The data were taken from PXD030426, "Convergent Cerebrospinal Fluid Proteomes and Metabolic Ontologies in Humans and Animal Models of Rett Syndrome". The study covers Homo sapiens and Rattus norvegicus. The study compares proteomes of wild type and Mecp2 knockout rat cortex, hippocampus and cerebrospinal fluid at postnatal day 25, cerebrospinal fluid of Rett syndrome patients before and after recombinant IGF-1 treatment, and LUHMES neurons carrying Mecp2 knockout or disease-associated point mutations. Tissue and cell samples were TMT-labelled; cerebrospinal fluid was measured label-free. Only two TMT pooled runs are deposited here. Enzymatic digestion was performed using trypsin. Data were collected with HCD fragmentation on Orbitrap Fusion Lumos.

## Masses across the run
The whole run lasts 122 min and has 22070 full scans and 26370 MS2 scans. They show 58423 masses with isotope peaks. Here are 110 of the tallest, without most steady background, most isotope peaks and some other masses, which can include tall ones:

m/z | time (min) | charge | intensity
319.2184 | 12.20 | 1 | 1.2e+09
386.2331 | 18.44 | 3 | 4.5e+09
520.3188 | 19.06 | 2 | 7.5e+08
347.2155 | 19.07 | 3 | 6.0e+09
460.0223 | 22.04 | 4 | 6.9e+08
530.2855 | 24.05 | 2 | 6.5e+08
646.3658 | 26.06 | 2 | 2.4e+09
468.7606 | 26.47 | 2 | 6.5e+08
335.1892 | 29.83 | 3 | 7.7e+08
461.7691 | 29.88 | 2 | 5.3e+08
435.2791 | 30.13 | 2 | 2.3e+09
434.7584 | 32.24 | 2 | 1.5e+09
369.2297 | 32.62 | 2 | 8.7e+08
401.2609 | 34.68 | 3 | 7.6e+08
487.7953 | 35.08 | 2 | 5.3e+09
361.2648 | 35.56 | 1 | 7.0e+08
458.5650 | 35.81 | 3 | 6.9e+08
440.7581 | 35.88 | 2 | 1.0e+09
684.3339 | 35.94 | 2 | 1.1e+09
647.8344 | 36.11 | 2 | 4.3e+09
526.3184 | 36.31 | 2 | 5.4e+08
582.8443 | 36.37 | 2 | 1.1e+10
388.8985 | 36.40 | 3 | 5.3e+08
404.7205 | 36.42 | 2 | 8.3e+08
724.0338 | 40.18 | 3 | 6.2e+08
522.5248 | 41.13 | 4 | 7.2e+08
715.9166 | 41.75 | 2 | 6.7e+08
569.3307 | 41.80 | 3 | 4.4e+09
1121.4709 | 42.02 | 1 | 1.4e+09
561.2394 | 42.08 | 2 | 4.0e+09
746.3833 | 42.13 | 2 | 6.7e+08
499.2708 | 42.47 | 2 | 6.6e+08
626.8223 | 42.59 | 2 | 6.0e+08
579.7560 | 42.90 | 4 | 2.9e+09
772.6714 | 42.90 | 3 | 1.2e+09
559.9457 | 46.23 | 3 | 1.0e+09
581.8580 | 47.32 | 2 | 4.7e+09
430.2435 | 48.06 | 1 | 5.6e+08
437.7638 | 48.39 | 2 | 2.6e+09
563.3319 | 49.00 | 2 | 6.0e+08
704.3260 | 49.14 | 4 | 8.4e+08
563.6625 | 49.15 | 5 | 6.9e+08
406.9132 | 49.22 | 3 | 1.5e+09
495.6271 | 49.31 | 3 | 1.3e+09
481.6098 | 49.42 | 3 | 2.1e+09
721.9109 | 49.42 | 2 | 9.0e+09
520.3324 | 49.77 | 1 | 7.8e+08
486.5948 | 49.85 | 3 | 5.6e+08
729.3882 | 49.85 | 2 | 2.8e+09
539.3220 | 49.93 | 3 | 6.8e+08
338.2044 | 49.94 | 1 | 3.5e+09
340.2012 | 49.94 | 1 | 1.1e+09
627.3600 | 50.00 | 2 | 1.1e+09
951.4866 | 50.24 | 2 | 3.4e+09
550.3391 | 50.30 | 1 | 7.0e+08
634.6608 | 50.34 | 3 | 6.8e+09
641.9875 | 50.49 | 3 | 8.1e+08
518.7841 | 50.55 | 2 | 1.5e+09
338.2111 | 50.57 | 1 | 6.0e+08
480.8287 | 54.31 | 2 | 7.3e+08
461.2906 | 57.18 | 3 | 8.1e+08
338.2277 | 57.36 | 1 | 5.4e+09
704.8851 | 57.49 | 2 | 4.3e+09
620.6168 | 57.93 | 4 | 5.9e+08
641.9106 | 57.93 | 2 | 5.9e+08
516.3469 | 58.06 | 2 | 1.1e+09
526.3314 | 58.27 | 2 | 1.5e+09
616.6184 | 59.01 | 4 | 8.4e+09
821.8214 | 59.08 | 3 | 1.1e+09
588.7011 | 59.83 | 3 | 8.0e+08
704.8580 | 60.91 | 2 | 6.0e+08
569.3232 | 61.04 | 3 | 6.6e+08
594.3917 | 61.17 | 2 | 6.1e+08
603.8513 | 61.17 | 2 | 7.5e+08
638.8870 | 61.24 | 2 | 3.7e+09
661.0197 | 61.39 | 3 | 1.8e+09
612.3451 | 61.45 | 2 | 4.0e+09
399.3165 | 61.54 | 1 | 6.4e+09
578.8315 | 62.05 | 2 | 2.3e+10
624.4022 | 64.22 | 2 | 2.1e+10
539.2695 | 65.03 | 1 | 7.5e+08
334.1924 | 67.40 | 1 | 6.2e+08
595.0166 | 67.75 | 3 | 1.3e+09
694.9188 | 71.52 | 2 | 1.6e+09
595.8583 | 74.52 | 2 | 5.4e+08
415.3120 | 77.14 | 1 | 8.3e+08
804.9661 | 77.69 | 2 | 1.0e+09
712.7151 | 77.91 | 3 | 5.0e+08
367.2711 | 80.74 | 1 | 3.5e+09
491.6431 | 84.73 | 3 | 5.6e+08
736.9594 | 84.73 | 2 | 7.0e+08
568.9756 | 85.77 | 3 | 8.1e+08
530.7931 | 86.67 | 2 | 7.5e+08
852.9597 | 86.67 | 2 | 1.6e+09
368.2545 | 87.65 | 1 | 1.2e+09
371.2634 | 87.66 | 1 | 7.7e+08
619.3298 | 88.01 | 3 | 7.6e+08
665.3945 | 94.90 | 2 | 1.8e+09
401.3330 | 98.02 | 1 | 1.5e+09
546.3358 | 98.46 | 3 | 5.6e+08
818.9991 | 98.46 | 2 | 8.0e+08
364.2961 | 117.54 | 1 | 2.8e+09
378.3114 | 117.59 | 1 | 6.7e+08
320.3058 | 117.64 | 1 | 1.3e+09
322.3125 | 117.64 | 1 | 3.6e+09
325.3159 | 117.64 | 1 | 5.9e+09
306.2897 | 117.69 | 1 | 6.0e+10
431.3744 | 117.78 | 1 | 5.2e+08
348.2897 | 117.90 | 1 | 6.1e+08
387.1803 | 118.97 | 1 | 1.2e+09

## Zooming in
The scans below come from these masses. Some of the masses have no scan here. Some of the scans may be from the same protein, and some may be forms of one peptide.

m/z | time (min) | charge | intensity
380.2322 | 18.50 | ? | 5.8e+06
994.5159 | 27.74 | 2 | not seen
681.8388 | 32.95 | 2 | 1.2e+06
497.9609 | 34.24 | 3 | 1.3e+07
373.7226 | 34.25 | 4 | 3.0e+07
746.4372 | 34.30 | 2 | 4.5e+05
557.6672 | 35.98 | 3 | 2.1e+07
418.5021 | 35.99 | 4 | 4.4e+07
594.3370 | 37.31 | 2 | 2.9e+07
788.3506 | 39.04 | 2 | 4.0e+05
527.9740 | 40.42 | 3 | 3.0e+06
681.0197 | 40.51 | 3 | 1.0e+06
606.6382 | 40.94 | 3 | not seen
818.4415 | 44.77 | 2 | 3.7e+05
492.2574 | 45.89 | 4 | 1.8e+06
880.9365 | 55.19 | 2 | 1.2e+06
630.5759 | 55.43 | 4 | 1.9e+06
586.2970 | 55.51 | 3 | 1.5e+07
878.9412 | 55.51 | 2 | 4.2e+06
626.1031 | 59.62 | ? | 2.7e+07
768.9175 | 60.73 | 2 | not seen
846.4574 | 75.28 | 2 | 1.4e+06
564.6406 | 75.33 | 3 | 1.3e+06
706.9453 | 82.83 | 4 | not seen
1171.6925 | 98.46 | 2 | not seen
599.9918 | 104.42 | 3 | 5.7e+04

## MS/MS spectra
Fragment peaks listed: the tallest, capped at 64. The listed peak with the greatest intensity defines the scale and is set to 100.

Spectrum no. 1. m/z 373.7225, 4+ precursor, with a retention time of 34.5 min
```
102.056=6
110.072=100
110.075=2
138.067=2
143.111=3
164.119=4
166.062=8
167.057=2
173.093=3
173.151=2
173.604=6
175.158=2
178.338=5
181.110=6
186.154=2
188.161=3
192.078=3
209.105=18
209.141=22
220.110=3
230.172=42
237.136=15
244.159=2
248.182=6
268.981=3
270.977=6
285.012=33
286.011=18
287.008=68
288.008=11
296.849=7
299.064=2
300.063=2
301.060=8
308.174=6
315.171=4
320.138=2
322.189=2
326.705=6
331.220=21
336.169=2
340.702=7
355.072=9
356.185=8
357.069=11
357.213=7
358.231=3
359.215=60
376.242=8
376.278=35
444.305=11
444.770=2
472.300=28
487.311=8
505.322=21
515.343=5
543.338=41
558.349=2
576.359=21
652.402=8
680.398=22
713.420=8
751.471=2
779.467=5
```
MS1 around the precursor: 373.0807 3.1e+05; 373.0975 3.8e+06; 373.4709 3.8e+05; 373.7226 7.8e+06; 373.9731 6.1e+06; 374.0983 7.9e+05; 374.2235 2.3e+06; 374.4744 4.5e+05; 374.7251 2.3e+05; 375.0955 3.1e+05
Fragment assignments: 102.056: imm E; 110.072: imm H; 181.110: internal AH-CO; 209.105: internal AH; 209.141: internal HV-CO; 230.172: whole tag; 237.136: internal HV; 244.159: y2-H2O^2+; 308.174: internal AHV; 322.189: internal IAH; 331.220: a1; 340.702: b4^2+; 357.213: y4^2+; 359.215: b1; 376.278: y1; 444.305: a2; 472.300: b2; 487.311: y2-H2O; 505.322: y2; 515.343: a3; 543.338: b3; 558.349: y3-H2O; 576.359: y3; 652.402: a4; 680.398: b4; 713.420: y4; 751.471: a5; 779.467: b5
Peptide candidates:
- (+229.16)-EIAHVHAEK(+229.16) (0.99)
Protein: Armadillo-like helical domain-containing protein 4 (ARMH4, Q86TY3, Homo sapiens)

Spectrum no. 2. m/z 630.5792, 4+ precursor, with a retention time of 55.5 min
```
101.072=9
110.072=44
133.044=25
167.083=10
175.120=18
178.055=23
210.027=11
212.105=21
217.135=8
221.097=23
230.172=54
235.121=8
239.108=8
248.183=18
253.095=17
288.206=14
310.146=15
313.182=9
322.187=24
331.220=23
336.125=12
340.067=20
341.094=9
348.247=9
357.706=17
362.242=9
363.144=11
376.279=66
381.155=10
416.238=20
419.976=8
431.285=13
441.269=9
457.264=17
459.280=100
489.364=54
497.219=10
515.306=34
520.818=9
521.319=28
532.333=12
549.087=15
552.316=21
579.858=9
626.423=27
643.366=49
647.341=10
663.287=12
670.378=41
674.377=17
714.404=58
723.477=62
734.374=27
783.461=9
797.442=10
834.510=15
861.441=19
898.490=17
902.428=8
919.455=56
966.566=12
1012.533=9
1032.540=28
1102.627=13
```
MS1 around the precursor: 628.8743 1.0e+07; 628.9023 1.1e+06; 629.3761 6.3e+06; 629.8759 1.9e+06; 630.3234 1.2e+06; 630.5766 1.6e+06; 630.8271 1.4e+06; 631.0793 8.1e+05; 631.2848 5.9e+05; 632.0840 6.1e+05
Fragment assignments: 101.072: imm Q; 110.072: imm H; 133.044: imm C(cam); 230.172: whole tag; 331.220: b1; 362.242: y4^2+; 376.279: y1; 381.155: internal HDQ; 431.285: a2; 441.269: b2-H2O; 459.280: b2; 489.364: y2; 497.219: internal PFHD; 552.316: y7^2+; 626.423: y3; 670.378: b4; 674.377: y9^2+; 723.477: y4; 783.461: b5; 834.510: y5-NH3; 898.490: b6; 966.566: y6; 1012.533: b7
Peptide candidates:
- (+229.16)-TQPNLDNC(+57.02)PFHDQPHLK(+229.16) (0.99)
Protein: Cystatin-C (CST3, P01034, Homo sapiens)

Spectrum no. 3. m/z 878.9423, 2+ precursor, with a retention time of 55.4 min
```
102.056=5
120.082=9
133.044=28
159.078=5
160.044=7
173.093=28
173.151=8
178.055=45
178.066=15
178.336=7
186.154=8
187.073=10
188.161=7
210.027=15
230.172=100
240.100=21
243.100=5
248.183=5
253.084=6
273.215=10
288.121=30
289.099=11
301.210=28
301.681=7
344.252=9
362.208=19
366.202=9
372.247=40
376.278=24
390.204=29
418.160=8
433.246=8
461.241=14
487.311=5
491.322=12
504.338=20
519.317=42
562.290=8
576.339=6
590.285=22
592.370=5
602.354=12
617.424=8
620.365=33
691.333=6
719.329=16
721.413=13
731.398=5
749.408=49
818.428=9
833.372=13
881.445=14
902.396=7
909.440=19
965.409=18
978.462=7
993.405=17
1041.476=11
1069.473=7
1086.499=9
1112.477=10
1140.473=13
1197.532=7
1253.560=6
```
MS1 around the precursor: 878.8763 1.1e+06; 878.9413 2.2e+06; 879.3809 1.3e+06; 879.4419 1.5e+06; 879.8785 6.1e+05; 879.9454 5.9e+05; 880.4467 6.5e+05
Fragment assignments: 102.056: imm E; 120.082: imm F; 133.044: imm C(cam); 230.172: whole tag; 362.208: a1; 376.278: y1; 390.204: b1; 433.246: a2; 461.241: b2; 487.311: y2-NH3; 504.338: y2; 562.290: a3; 590.285: b3; 617.424: y3; 691.333: a4; 719.329: b4; 833.372: b5; 965.409: a6; 993.405: b6; 1112.477: a7; 1140.473: b7; 1253.560: b8
Peptide candidates:
- (+229.16)-C(+57.02)AEENC(+57.02)FIQK(+229.16) (0.99)
Protein: Complement C3 (C3, P01024, Homo sapiens)

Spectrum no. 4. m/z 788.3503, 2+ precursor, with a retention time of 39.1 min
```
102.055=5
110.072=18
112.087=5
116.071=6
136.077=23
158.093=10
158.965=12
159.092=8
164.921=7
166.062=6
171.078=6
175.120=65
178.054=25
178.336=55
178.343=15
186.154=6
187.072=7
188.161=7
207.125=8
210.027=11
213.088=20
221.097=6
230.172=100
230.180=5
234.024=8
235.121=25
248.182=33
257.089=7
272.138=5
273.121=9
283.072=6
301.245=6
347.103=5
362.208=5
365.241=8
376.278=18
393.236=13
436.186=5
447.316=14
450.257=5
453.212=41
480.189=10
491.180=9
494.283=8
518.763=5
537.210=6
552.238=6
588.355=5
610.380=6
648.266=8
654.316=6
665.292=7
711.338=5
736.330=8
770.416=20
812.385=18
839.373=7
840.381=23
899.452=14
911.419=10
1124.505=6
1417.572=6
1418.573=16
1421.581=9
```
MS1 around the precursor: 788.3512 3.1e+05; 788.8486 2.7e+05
Fragment assignments: 102.055: imm E; 112.087: imm R-NH3; 136.077: imm Y; 158.093: y1-NH3; 175.120: y1; 230.172: whole tag; 272.138: y2-H2O; 273.121: y2-NH3; 347.103: internal C(+57.02)GE; 365.241: a1; 393.236: b1; 436.186: y3-NH3; 453.212: y3; 491.180: internal PDYD; 494.283: b2; 648.266: y5-NH3; 654.316: b3; 665.292: y5; 711.338: b4; 736.330: y6; 812.385: a5; 840.381: b5; 911.419: b6
Peptide candidates:
- (+229.16)-YTC(+57.02)GEAPDYDR (0.99)
Protein: Glutathione S-transferase Mu 3 (GSTM3, P21266, Homo sapiens) (or a close relative)

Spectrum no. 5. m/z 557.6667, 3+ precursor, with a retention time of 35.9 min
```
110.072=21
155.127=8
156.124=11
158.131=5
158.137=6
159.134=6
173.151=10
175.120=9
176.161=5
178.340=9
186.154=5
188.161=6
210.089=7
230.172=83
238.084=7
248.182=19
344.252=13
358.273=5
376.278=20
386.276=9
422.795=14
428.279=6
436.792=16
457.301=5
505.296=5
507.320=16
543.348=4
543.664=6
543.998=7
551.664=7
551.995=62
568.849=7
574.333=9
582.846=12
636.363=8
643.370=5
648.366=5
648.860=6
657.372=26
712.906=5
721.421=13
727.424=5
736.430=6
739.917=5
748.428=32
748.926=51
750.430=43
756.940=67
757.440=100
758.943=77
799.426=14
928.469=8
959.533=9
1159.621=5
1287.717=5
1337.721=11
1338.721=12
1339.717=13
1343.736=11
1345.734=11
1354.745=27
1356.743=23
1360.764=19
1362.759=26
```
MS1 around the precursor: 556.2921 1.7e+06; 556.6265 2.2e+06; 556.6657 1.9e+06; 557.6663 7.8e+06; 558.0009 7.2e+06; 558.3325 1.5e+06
Fragment assignments: 230.172: whole tag; 376.278: y1; 386.276: b1; 428.279: b3-NH3^2+; 436.792: b3^2+; 507.320: y2; 551.664: precursor-H2O^3+; 551.995: precursor-NH3^3+; 574.333: b5-NH3^2+; 582.846: b5^2+; 636.363: y3; 643.370: y6^2+; 648.366: b6^2+; 799.426: y4; 928.469: y5
Peptide candidates:
- (+229.16)-RK(+229.16)EYEMK(+229.16) (0.99)
Protein: Alpha-2-macroglobulin (A2M, P01023, Homo sapiens) (or a close relative)

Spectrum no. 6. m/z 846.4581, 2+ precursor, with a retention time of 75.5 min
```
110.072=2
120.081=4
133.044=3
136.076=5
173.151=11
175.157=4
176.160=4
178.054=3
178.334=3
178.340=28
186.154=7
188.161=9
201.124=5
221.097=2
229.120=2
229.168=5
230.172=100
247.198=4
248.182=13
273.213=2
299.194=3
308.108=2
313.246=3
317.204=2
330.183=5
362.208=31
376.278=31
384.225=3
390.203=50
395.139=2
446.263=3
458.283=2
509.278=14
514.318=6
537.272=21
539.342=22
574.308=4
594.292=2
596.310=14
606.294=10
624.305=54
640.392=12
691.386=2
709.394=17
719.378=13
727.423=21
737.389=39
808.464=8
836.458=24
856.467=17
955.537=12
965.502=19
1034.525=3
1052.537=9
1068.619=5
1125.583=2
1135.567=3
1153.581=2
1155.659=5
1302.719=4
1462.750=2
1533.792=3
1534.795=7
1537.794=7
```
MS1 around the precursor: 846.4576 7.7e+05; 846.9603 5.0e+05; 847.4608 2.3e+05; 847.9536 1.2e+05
Fragment assignments: 120.081: imm F; 133.044: imm C(cam); 136.076: imm Y; 201.124: internal SL; 229.120: internal VE; 230.172: whole tag; 362.208: a1; 376.278: y1; 390.203: b1; 509.278: a2; 537.272: b2; 539.342: y2; 596.310: a3; 606.294: b3-H2O; 624.305: b3; 640.392: y3; 709.394: a4; 719.378: b4-H2O; 727.423: y4; 737.389: b4; 808.464: a5; 836.458: b5; 856.467: y5; 955.537: y6; 965.502: b6; 1034.525: b7-H2O; 1052.537: b7; 1068.619: y7; 1125.583: a8; 1135.567: b8-H2O; 1153.581: b8; 1155.659: y8; 1302.719: y9
Peptide candidates:
- (+229.16)-C(+57.02)FSLVESTYK(+229.16) (0.99)
Protein: N-acetylglucosamine-1-phosphotransferase subunit gamma (GNPTG, Q9UJJ9, Homo sapiens)

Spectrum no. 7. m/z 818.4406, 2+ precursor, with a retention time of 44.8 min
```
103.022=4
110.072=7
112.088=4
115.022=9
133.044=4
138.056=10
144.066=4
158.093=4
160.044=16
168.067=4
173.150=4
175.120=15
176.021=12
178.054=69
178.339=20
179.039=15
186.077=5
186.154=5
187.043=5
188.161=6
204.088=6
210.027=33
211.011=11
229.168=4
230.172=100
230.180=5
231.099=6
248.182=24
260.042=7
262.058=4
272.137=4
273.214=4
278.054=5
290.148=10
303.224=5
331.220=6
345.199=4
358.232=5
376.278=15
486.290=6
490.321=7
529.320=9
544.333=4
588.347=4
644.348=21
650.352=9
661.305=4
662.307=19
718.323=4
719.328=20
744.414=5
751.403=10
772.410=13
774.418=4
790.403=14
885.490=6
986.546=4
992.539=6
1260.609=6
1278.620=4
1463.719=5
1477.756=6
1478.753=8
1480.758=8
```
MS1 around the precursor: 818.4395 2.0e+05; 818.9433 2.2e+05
Fragment assignments: 133.044: imm C(cam); 230.172: whole tag; 273.214: a1; 376.278: y1; 490.321: y2; 529.320: b2; 644.348: b3; 650.352: y3; 744.414: a4; 751.403: y4; 772.410: b4; 885.490: b5; 986.546: b6; 992.539: y6; 1260.609: b8
Peptide candidates:
- (+229.16)-AK(+100.02)DQLTC(+57.02)NK(+229.16) (0.90)
Protein: Complement C3 (C3, P01024, Homo sapiens)

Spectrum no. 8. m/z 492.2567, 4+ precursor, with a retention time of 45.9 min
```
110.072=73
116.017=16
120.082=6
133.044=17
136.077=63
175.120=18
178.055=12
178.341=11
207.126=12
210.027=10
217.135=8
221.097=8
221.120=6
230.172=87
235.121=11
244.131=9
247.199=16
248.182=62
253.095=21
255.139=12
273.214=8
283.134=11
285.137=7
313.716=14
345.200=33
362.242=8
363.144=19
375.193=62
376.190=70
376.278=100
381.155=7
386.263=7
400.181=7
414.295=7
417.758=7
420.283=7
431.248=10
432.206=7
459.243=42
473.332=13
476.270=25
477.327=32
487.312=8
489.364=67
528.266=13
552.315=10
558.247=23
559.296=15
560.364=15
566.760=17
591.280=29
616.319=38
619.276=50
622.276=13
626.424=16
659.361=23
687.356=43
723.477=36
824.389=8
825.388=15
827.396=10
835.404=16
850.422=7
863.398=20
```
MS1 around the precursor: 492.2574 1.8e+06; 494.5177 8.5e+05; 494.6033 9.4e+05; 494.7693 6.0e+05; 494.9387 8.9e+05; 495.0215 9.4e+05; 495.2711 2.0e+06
Against scan 2, the neutral mass is about 553.29 Da lighter. Shared peaks include scan 2's y1, y2, y3, y4, y4^2+ and y7^2+. Moved by the same mass: scan 2's b6 to 345.200 (b1 here), b7 to 459.243 (b2 here).
Fragment assignments: 110.072: imm H; 120.082: imm F; 133.044: imm C(cam); 230.172: whole tag; 313.716: y3^2+; 345.200: b1; 362.242: y4^2+; 376.278: y1; 381.155: internal HDQ; 417.758: y5-NH3^2+; 431.248: a2; 459.243: b2; 489.364: y2; 552.315: y7^2+; 558.247: b7^2+; 591.280: a3; 619.276: b3; 622.276: b8^2+; 626.424: y3; 723.477: y4; 835.404: a5; 863.398: b5
Peptide candidates:
- (+229.16)-DNC(+57.02)PFHDQPHLK(+229.16) (0.99)
Protein: Cystatin-C (CST3, P01034, Homo sapiens)

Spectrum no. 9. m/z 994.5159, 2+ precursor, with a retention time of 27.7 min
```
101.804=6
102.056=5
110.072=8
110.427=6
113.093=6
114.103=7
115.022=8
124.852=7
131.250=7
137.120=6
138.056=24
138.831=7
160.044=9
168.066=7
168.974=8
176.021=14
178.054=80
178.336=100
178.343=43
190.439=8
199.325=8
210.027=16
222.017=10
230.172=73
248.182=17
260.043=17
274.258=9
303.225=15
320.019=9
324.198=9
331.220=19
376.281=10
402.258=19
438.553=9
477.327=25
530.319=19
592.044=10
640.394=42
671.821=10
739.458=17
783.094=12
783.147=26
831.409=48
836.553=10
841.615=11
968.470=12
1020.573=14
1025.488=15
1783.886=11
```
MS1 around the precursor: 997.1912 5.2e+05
Fragment assignments: 102.056: imm E; 110.072: imm H; 230.172: whole tag; 303.225: a1; 331.220: b1; 376.281: y1; 402.258: b2; 477.327: y2; 530.319: b3; 640.394: y3; 739.458: y4; 831.409: b6; 968.470: b7; 1020.573: y7; 1025.488: b8
Peptide candidates:
- (+229.16)-TAQEGDHGSHVYTK(+229.16) (0.99)
Protein: Alpha-2-macroglobulin (A2M, P01023, Homo sapiens)

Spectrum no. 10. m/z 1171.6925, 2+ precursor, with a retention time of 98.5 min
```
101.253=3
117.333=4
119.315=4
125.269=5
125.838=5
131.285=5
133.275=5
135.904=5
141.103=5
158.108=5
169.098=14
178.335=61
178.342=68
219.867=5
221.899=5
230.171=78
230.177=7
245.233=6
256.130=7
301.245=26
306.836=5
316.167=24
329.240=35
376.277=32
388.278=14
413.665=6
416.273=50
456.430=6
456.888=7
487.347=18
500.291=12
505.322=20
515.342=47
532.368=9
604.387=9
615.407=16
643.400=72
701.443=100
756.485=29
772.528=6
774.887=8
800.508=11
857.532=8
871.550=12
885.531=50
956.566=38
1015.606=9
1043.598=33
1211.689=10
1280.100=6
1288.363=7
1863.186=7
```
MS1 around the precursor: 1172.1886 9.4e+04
Fragment assignments: 141.103: internal PA-CO; 169.098: internal PA; 230.171: whole tag; 256.130: internal ASP; 301.245: a1; 316.167: internal PAF; 329.240: b1; 376.277: y1; 388.278: a2; 416.273: b2; 487.347: a3; 500.291: internal PAFLA; 505.322: y2; 515.342: b3; 604.387: y3; 615.407: a4; 643.400: b4; 701.443: y4; 756.485: b5; 800.508: y5; 857.532: a6; 871.550: y6; 885.531: b6; 956.566: b7; 1015.606: a8; 1043.598: b8; 1211.689: b10
Peptide candidates:
- (+229.16)-VSVQLEASPAFLAVPVEK(+229.16) (0.99)
Protein: Alpha-2-macroglobulin (A2M, P01023, Homo sapiens)

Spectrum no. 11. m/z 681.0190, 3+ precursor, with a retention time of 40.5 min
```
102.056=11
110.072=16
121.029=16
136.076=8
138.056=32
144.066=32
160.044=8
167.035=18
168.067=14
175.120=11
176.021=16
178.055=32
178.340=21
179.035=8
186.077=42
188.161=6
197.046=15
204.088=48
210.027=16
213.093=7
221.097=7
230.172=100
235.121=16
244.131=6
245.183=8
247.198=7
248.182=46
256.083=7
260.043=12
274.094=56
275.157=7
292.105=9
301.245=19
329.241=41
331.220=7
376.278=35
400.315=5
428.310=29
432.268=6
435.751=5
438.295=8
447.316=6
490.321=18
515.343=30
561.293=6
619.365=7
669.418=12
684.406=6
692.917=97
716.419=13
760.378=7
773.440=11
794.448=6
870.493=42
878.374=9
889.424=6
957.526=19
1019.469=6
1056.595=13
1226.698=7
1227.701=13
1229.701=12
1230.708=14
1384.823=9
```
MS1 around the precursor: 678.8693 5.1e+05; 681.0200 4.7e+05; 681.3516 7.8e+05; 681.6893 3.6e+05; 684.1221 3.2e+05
Fragment assignments: 102.056: imm E; 138.056: ox HexNAc fragment; 144.066: ox HexNAc fragment; 168.067: ox HexNAc-2H2O; 186.077: ox HexNAc-H2O; 204.088: ox HexNAc; 230.172: whole tag; 274.094: ox NeuAc-H2O; 292.105: ox NeuAc; 301.245: a1; 329.241: b1; 376.278: y1; 400.315: a2; 428.310: b2; 435.751: y6^2+; 490.321: y2; 515.343: b3; 619.365: y3; 669.418: b5; 692.917: Y0^2+; 716.419: y4; 773.440: y5; 870.493: y6; 957.526: y7; 1056.595: y8; 1384.823: Y0
Peptide candidates:
- (+229.16)-VVS(+656.23)PGPENK(+229.16) (0.90)
Protein: Protein shisa-6 (SHISA6, Q6ZSJ9, Homo sapiens)

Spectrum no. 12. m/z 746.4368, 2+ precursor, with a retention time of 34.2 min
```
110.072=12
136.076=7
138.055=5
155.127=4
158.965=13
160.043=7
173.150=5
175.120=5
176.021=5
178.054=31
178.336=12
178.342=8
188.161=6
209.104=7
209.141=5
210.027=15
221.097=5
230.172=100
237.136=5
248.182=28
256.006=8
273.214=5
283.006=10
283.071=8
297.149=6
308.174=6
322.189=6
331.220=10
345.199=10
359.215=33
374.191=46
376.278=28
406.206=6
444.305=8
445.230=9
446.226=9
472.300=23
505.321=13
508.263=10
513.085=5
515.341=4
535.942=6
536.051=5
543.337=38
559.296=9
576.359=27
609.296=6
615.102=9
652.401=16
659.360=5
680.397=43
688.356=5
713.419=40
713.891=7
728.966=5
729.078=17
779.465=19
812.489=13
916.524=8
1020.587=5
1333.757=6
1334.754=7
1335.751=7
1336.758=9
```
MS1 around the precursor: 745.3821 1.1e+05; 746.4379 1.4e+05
The same neutral mass as scan 1, at another charge and at about the same time. Shared peaks include that scan's b2, b3, b4, b5, y1, y2, y3 and y4.
Fragment assignments: 110.072: imm H; 230.172: whole tag; 308.174: internal AHV; 322.189: internal IAH; 331.220: a1; 359.215: b1; 376.278: y1; 444.305: a2; 445.230: internal AHVH; 472.300: b2; 505.321: y2; 515.341: a3; 543.337: b3; 576.359: y3; 652.401: a4; 680.397: b4; 713.419: y4; 779.465: b5; 812.489: y5; 916.524: b6; 1020.587: y7
Peptide candidates:
- (+229.16)-EIAHVHAEK(+229.16) (0.99)
Protein: Armadillo-like helical domain-containing protein 4 (ARMH4, Q86TY3, Homo sapiens)

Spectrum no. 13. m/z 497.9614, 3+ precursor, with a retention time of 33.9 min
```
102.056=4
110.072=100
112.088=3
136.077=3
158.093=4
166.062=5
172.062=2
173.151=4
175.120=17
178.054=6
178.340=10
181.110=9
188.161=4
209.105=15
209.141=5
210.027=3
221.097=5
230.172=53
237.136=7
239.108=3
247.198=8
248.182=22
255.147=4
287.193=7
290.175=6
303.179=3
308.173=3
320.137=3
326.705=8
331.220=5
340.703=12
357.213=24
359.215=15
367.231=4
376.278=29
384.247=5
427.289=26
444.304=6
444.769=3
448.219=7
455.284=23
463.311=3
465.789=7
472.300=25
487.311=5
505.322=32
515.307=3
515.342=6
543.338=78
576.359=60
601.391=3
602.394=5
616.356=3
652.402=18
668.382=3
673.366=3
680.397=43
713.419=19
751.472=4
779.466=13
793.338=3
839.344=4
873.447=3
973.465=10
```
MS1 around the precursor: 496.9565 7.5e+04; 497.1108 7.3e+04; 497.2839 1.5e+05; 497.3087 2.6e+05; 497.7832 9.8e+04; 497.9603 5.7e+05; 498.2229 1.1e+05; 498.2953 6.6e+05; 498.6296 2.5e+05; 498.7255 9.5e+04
Same neutral mass as scan 1, in a different charge state. Shared peaks include that scan's b4, b4^2+, b5, y1, y2, y3, y4 and y4^2+.
Fragment assignments: 102.056: imm E; 110.072: imm H; 181.110: internal AH-CO; 209.105: internal AH; 209.141: internal HV-CO; 230.172: whole tag; 237.136: internal HV; 308.173: internal AHV; 331.220: a1; 340.703: b4^2+; 357.213: y4^2+; 359.215: b1; 376.278: y1; 444.304: a2; 472.300: b2; 487.311: y2-H2O; 505.322: y2; 515.342: a3; 543.338: b3; 576.359: y3; 652.402: a4; 680.397: b4; 713.419: y4; 751.472: a5; 779.466: b5
Peptide candidates:
- (+229.16)-EIAHVHAEK(+229.16) (0.99)
Protein: Armadillo-like helical domain-containing protein 4 (ARMH4, Q86TY3, Homo sapiens)

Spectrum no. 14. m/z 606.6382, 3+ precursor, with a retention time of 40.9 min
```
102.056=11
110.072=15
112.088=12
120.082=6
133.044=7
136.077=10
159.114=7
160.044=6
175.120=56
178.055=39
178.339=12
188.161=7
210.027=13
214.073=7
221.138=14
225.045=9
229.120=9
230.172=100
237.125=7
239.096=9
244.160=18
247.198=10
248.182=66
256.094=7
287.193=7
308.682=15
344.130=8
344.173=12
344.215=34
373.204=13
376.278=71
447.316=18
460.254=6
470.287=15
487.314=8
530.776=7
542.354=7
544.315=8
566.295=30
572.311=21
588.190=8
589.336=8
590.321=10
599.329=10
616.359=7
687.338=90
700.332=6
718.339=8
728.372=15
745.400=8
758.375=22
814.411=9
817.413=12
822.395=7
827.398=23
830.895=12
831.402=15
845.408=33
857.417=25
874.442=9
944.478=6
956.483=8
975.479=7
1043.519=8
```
Fragment assignments: 102.056: imm E; 112.088: imm R-NH3; 175.120: y1; 229.120: internal VE; 230.172: whole tag; 244.160: y4^2+; 287.193: b1; 308.682: y5^2+; 344.130: internal PMD; 344.215: b2; 373.204: y6^2+; 470.287: y4-NH3; 487.314: y4; 530.776: y9^2+; 544.315: a4; 566.295: y10^2+; 572.311: b4; 599.329: y5-NH3; 616.359: y5; 687.338: b5; 728.372: y6-NH3; 745.400: y6; 758.375: b6; 817.413: a7; 827.398: b7-H2O; 845.408: b7; 857.417: y7-NH3; 874.442: y7; 944.478: b8; 956.483: y8-NH3; 1043.519: y9-NH3
Peptide candidates:
- (+229.16)-GGPMDASVEEEGVRR (0.99)
Protein: Cystatin-C (CST3, P01034, Homo sapiens)

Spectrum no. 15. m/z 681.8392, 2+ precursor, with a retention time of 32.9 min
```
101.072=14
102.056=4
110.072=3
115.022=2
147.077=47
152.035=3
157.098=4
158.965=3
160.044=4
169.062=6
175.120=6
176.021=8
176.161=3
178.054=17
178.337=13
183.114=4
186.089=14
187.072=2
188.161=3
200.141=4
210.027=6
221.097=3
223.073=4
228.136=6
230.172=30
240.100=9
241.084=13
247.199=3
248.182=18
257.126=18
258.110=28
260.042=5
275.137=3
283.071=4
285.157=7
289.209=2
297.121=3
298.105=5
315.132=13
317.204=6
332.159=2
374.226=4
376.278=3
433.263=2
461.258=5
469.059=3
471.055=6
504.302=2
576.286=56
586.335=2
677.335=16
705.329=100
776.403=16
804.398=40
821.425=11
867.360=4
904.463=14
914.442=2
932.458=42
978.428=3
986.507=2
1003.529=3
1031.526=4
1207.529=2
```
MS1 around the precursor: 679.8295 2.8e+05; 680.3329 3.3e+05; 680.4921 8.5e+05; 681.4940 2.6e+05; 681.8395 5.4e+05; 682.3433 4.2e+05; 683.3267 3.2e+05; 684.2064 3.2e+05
Fragment assignments: 101.072: imm Q; 102.056: imm E; 147.077: y1; 157.098: internal VG; 186.089: internal GQ; 200.141: internal VQ-CO; 228.136: internal VQ; 230.172: whole tag; 257.126: y2-H2O; 258.110: y2-NH3; 275.137: y2; 285.157: internal QVG; 289.209: a1; 315.132: y3-NH3; 317.204: b1; 332.159: y3; 374.226: b2; 433.263: a3; 461.258: b3; 576.286: b4; 677.335: a5; 705.329: b5; 776.403: a6; 804.398: b6; 904.463: a7; 914.442: b7-H2O; 932.458: b7; 1003.529: a8; 1031.526: b8
Peptide candidates:
- (+229.16)-SGSDEVQVGQQ (0.99)
Protein: Complement C3 (C3, P01024, Homo sapiens)

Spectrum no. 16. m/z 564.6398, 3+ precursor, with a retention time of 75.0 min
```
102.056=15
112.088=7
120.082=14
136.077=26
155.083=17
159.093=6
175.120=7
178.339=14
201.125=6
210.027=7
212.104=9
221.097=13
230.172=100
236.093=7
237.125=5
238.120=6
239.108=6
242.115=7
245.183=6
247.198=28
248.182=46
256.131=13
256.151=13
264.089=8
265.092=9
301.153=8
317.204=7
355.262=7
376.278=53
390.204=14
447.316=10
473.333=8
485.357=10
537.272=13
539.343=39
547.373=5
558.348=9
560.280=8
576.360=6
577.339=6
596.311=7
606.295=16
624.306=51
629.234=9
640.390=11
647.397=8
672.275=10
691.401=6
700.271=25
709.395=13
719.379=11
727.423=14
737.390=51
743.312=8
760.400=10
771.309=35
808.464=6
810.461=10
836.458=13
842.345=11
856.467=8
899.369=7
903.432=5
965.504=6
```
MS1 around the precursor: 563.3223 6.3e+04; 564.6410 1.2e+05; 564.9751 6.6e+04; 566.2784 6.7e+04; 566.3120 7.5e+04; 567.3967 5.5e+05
The same neutral mass as scan 6, at another charge and at about the same time. The peaks in common include scan 6's b4, b5, b6, y1, y2, y3, y4 and y5.
Fragment assignments: 102.056: imm E; 120.082: imm F; 136.077: imm Y; 230.172: whole tag; 376.278: y1; 390.204: b1; 537.272: b2; 539.343: y2; 596.311: a3; 606.295: b3-H2O; 624.306: b3; 640.390: y3; 709.395: a4; 719.379: b4-H2O; 727.423: y4; 737.390: b4; 808.464: a5; 836.458: b5; 856.467: y5; 965.504: b6
Peptide candidates:
- (+229.16)-C(+57.02)FSLVESTYK(+229.16) (0.99)
Protein: N-acetylglucosamine-1-phosphotransferase subunit gamma (GNPTG, Q9UJJ9, Homo sapiens)

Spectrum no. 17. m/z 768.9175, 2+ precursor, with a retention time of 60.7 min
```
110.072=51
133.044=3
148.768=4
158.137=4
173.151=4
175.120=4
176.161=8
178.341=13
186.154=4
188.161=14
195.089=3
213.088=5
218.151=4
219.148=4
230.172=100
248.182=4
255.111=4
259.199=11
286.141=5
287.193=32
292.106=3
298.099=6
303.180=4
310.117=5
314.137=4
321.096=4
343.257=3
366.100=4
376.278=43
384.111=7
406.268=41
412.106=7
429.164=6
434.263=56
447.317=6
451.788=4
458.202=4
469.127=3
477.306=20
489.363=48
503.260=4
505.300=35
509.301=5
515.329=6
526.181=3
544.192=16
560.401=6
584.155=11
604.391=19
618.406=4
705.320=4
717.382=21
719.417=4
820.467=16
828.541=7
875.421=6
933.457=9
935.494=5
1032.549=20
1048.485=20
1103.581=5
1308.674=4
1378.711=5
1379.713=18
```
Fragment assignments: 213.088: internal PD; 230.172: whole tag; 259.199: a1; 287.193: b1; 314.137: internal PDT; 376.278: y1; 406.268: a2; 429.164: internal PDTD; 434.263: b2; 477.306: a3; 489.363: y2; 505.300: b3; 544.192: internal PDTDD; 604.391: y3; 717.382: b5; 719.417: y4; 820.467: y5; 933.457: b7; 935.494: y6; 1032.549: y7; 1048.485: b8; 1103.581: y8
Peptide candidates:
- (+229.16)-GFAPDTDDLK(+229.16) (0.99)
Protein: Complement C3 (C3, P01024, Homo sapiens)

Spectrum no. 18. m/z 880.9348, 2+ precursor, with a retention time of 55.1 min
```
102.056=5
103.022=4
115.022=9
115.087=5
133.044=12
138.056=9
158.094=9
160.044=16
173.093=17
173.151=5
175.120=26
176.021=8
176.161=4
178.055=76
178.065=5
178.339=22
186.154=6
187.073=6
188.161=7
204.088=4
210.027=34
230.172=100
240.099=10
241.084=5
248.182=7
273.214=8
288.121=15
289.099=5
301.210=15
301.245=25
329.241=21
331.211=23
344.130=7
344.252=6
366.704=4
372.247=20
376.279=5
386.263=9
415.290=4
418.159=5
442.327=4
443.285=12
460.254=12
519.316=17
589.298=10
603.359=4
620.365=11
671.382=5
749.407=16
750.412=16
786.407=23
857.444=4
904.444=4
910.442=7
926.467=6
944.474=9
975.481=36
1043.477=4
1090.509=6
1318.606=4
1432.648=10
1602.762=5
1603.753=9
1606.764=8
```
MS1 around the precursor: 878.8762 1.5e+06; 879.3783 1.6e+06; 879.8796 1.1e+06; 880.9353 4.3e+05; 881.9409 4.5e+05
Fragment assignments: 102.056: imm E; 158.094: y1-NH3; 175.120: y1; 230.172: whole tag; 301.245: a1; 329.241: b1; 331.211: y3; 344.130: internal PMD; 386.263: b2; 415.290: a3; 443.285: b3; 460.254: y4; 589.298: y5; 671.382: b5; 786.407: b6; 857.444: b7; 904.444: y8; 926.467: b8-H2O; 944.474: b8; 975.481: y9; 1090.509: y10; 1318.606: y12; 1432.648: y14
Peptide candidates:
- (+229.16)-VGGPMDASVEEEGVR (0.99)
Protein: Cystatin-C (CST3, P01034, Homo sapiens)

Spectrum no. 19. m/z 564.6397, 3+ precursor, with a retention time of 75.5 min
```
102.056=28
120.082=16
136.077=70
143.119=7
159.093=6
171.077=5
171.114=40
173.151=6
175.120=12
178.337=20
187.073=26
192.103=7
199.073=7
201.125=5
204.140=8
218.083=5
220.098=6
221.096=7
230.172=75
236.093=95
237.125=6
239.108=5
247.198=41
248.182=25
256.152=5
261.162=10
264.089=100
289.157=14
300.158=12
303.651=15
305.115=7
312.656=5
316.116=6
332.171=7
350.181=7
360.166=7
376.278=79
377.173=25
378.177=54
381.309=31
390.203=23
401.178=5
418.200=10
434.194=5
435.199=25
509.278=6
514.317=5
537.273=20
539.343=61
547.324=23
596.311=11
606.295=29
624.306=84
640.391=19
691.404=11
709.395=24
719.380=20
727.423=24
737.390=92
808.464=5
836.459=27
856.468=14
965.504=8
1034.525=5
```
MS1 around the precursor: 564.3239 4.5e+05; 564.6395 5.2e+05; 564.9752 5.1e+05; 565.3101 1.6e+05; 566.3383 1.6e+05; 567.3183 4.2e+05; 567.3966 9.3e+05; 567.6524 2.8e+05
Same precursor as scan 16 and at about the same time. The peaks in common include scan 16's b4, b5, b6, y1, y2, y3, y4 and y5.
Fragment assignments: 102.056: imm E; 120.082: imm F; 136.077: imm Y; 201.125: internal SL; 230.172: whole tag; 376.278: y1; 390.203: b1; 509.278: a2; 537.273: b2; 539.343: y2; 596.311: a3; 606.295: b3-H2O; 624.306: b3; 640.391: y3; 709.395: a4; 719.380: b4-H2O; 727.423: y4; 737.390: b4; 808.464: a5; 836.459: b5; 856.468: y5; 965.504: b6; 1034.525: b7-H2O
Peptide candidates:
- (+229.16)-C(+57.02)FSLVESTYK(+229.16) (0.99)
Protein: N-acetylglucosamine-1-phosphotransferase subunit gamma (GNPTG, Q9UJJ9, Homo sapiens)

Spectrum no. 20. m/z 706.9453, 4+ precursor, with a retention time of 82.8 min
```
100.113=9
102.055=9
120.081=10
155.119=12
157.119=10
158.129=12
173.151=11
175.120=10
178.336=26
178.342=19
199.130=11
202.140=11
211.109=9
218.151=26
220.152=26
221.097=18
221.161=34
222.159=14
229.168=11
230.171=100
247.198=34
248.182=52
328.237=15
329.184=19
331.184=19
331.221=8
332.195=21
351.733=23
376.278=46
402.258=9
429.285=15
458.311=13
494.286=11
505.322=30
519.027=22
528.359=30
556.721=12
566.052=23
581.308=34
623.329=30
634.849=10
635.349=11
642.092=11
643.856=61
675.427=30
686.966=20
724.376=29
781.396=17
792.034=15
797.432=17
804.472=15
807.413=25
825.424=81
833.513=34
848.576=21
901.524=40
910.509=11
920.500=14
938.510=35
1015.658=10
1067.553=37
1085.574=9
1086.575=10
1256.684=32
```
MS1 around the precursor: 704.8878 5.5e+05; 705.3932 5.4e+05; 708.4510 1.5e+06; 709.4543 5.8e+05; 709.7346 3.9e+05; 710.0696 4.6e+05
Fragment assignments: 102.055: imm E; 230.171: whole tag; 351.733: b2^2+; 376.278: y1; 402.258: b3^2+; 458.311: b6^3+; 505.322: y2; 528.359: b8^3+; 566.052: b9^3+; 642.092: b11^3+; 675.427: y4; 686.966: b6^2+; 792.034: b8^2+; 804.472: y5; 848.576: b9^2+; 901.524: y6; 1015.658: b5
Peptide candidates:
- (+229.16)-K(+229.16)DTVIK(+229.16)PLLVEPEGLEK(+229.16) (0.99)
Protein: Alpha-2-macroglobulin (A2M, P01023, Homo sapiens)

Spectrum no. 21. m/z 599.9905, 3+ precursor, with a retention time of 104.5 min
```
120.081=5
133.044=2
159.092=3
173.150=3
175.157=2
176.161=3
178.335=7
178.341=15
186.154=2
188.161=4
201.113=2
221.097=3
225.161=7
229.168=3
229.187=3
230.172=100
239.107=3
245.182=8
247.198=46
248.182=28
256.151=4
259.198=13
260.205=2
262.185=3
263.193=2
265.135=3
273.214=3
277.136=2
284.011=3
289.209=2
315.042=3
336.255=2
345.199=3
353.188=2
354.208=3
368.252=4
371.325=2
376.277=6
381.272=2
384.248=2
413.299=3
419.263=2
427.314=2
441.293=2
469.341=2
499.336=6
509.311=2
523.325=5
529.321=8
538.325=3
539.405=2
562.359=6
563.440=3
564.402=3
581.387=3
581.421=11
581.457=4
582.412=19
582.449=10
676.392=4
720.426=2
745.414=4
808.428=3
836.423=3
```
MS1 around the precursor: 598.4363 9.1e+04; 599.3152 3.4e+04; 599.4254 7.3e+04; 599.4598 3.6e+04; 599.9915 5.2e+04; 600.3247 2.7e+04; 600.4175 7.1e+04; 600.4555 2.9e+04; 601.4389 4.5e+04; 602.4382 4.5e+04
Fragment assignments: 120.081: imm F; 133.044: imm C(cam); 159.092: imm W; 230.172: whole tag; 345.199: b1; 376.277: y1; 529.321: b3; 562.359: y2; 676.392: b4; 720.426: y4; 808.428: a5; 836.423: b5
Peptide candidates:
- (+229.16)-N(+0.98)ALFC(+57.02)LESAWK(+229.16) (0.75)
Protein: Alpha-2-macroglobulin (A2M, P01023, Homo sapiens), if the peptide is right

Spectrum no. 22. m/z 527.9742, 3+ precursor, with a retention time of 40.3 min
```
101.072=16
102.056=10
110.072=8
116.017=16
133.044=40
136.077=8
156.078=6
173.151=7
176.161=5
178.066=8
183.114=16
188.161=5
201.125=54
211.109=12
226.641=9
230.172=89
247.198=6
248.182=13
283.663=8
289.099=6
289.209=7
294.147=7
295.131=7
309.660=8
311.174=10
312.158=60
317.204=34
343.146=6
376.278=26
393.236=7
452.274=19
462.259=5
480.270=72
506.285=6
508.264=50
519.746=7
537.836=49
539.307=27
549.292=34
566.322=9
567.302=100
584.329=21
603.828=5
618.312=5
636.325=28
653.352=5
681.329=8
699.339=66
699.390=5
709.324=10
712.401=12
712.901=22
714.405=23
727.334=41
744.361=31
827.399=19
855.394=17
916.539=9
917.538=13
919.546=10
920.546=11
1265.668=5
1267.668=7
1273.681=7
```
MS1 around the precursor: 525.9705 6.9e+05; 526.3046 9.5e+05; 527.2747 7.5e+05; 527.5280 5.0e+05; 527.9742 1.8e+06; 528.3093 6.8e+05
Fragment assignments: 102.056: imm E; 136.077: imm Y; 230.172: whole tag; 376.278: y1; 393.236: b1; 480.270: a2; 508.264: b2; 537.836: y5^2+; 603.828: b6^2+
Peptide candidates:
- (+229.16)-YDPEK(+229.16)DK(+229.16) (0.75)
Protein: Protein shisa-6 (SHISA6, Q6ZSJ9, Homo sapiens), if the peptide is right

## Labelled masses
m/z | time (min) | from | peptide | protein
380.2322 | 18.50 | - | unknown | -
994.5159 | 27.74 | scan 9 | (+229.16)-TAQEGDHGSHVYTK(+229.16) | A2M
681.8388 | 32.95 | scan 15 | (+229.16)-SGSDEVQVGQQ | C3
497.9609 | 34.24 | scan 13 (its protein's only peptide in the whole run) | (+229.16)-EIAHVHAEK(+229.16) | ARMH4 (rests on one peptide)
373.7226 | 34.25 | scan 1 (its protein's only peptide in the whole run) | (+229.16)-EIAHVHAEK(+229.16) | ARMH4 (rests on one peptide)
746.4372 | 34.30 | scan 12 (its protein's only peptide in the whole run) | (+229.16)-EIAHVHAEK(+229.16) | ARMH4 (rests on one peptide)
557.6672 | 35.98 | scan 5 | (+229.16)-RK(+229.16)EYEMK(+229.16) | A2M (or a close relative)
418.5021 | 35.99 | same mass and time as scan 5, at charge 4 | (+229.16)-RK(+229.16)EYEMK(+229.16) | A2M (or a close relative)
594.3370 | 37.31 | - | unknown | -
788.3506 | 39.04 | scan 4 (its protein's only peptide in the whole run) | (+229.16)-YTC(+57.02)GEAPDYDR | GSTM3 (or a close relative) (rests on one peptide)
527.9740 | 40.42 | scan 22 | (+229.16)-YDPEK(+229.16)DK(+229.16) (uncertain) | SHISA6, if the peptide is right
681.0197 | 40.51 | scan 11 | (+229.16)-VVS(+656.23)PGPENK(+229.16) | SHISA6
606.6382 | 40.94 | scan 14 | (+229.16)-GGPMDASVEEEGVRR | CST3
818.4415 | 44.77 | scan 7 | (+229.16)-AK(+100.02)DQLTC(+57.02)NK(+229.16) | C3
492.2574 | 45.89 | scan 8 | (+229.16)-DNC(+57.02)PFHDQPHLK(+229.16) | CST3
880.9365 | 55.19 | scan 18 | (+229.16)-VGGPMDASVEEEGVR | CST3
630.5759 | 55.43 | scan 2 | (+229.16)-TQPNLDNC(+57.02)PFHDQPHLK(+229.16) | CST3
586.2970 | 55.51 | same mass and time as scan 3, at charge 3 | (+229.16)-C(+57.02)AEENC(+57.02)FIQK(+229.16) | C3
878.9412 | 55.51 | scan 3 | (+229.16)-C(+57.02)AEENC(+57.02)FIQK(+229.16) | C3
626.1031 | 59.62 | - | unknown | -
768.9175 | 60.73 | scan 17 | (+229.16)-GFAPDTDDLK(+229.16) | C3
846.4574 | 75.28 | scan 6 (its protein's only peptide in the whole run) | (+229.16)-C(+57.02)FSLVESTYK(+229.16) | GNPTG (rests on one peptide)
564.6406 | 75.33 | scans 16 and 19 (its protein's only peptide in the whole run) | (+229.16)-C(+57.02)FSLVESTYK(+229.16) | GNPTG (rests on one peptide)
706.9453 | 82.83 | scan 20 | (+229.16)-K(+229.16)DTVIK(+229.16)PLLVEPEGLEK(+229.16) | A2M
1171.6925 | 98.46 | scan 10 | (+229.16)-VSVQLEASPAFLAVPVEK(+229.16) | A2M
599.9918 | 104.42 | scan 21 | (+229.16)-N(+0.98)ALFC(+57.02)LESAWK(+229.16) (uncertain) | A2M, if the peptide is right

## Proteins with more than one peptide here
- Scans 2, 8, 14 and 18: 4 peptides of Cystatin-C (CST3, P01034, Homo sapiens). These scans cover residues 36-51 and 102-118 of its 146 residues.
- Scans 3, 7, 15 and 17: 4 peptides of Complement C3 (C3, P01024, Homo sapiens). These scans cover residues 1352-1360, 1410-1419, 1513-1522 and 1571-1581 of its 1663 residues.
- Scans 5, 9, 10 and 20: 4 peptides of Alpha-2-macroglobulin (A2M, P01023, Homo sapiens). These scans cover residues 313-319, 824-841, 896-912 and 1134-1147 of its 1474 residues. 1 of the peptides could also come from a close relative. Scan 21 may belong here too.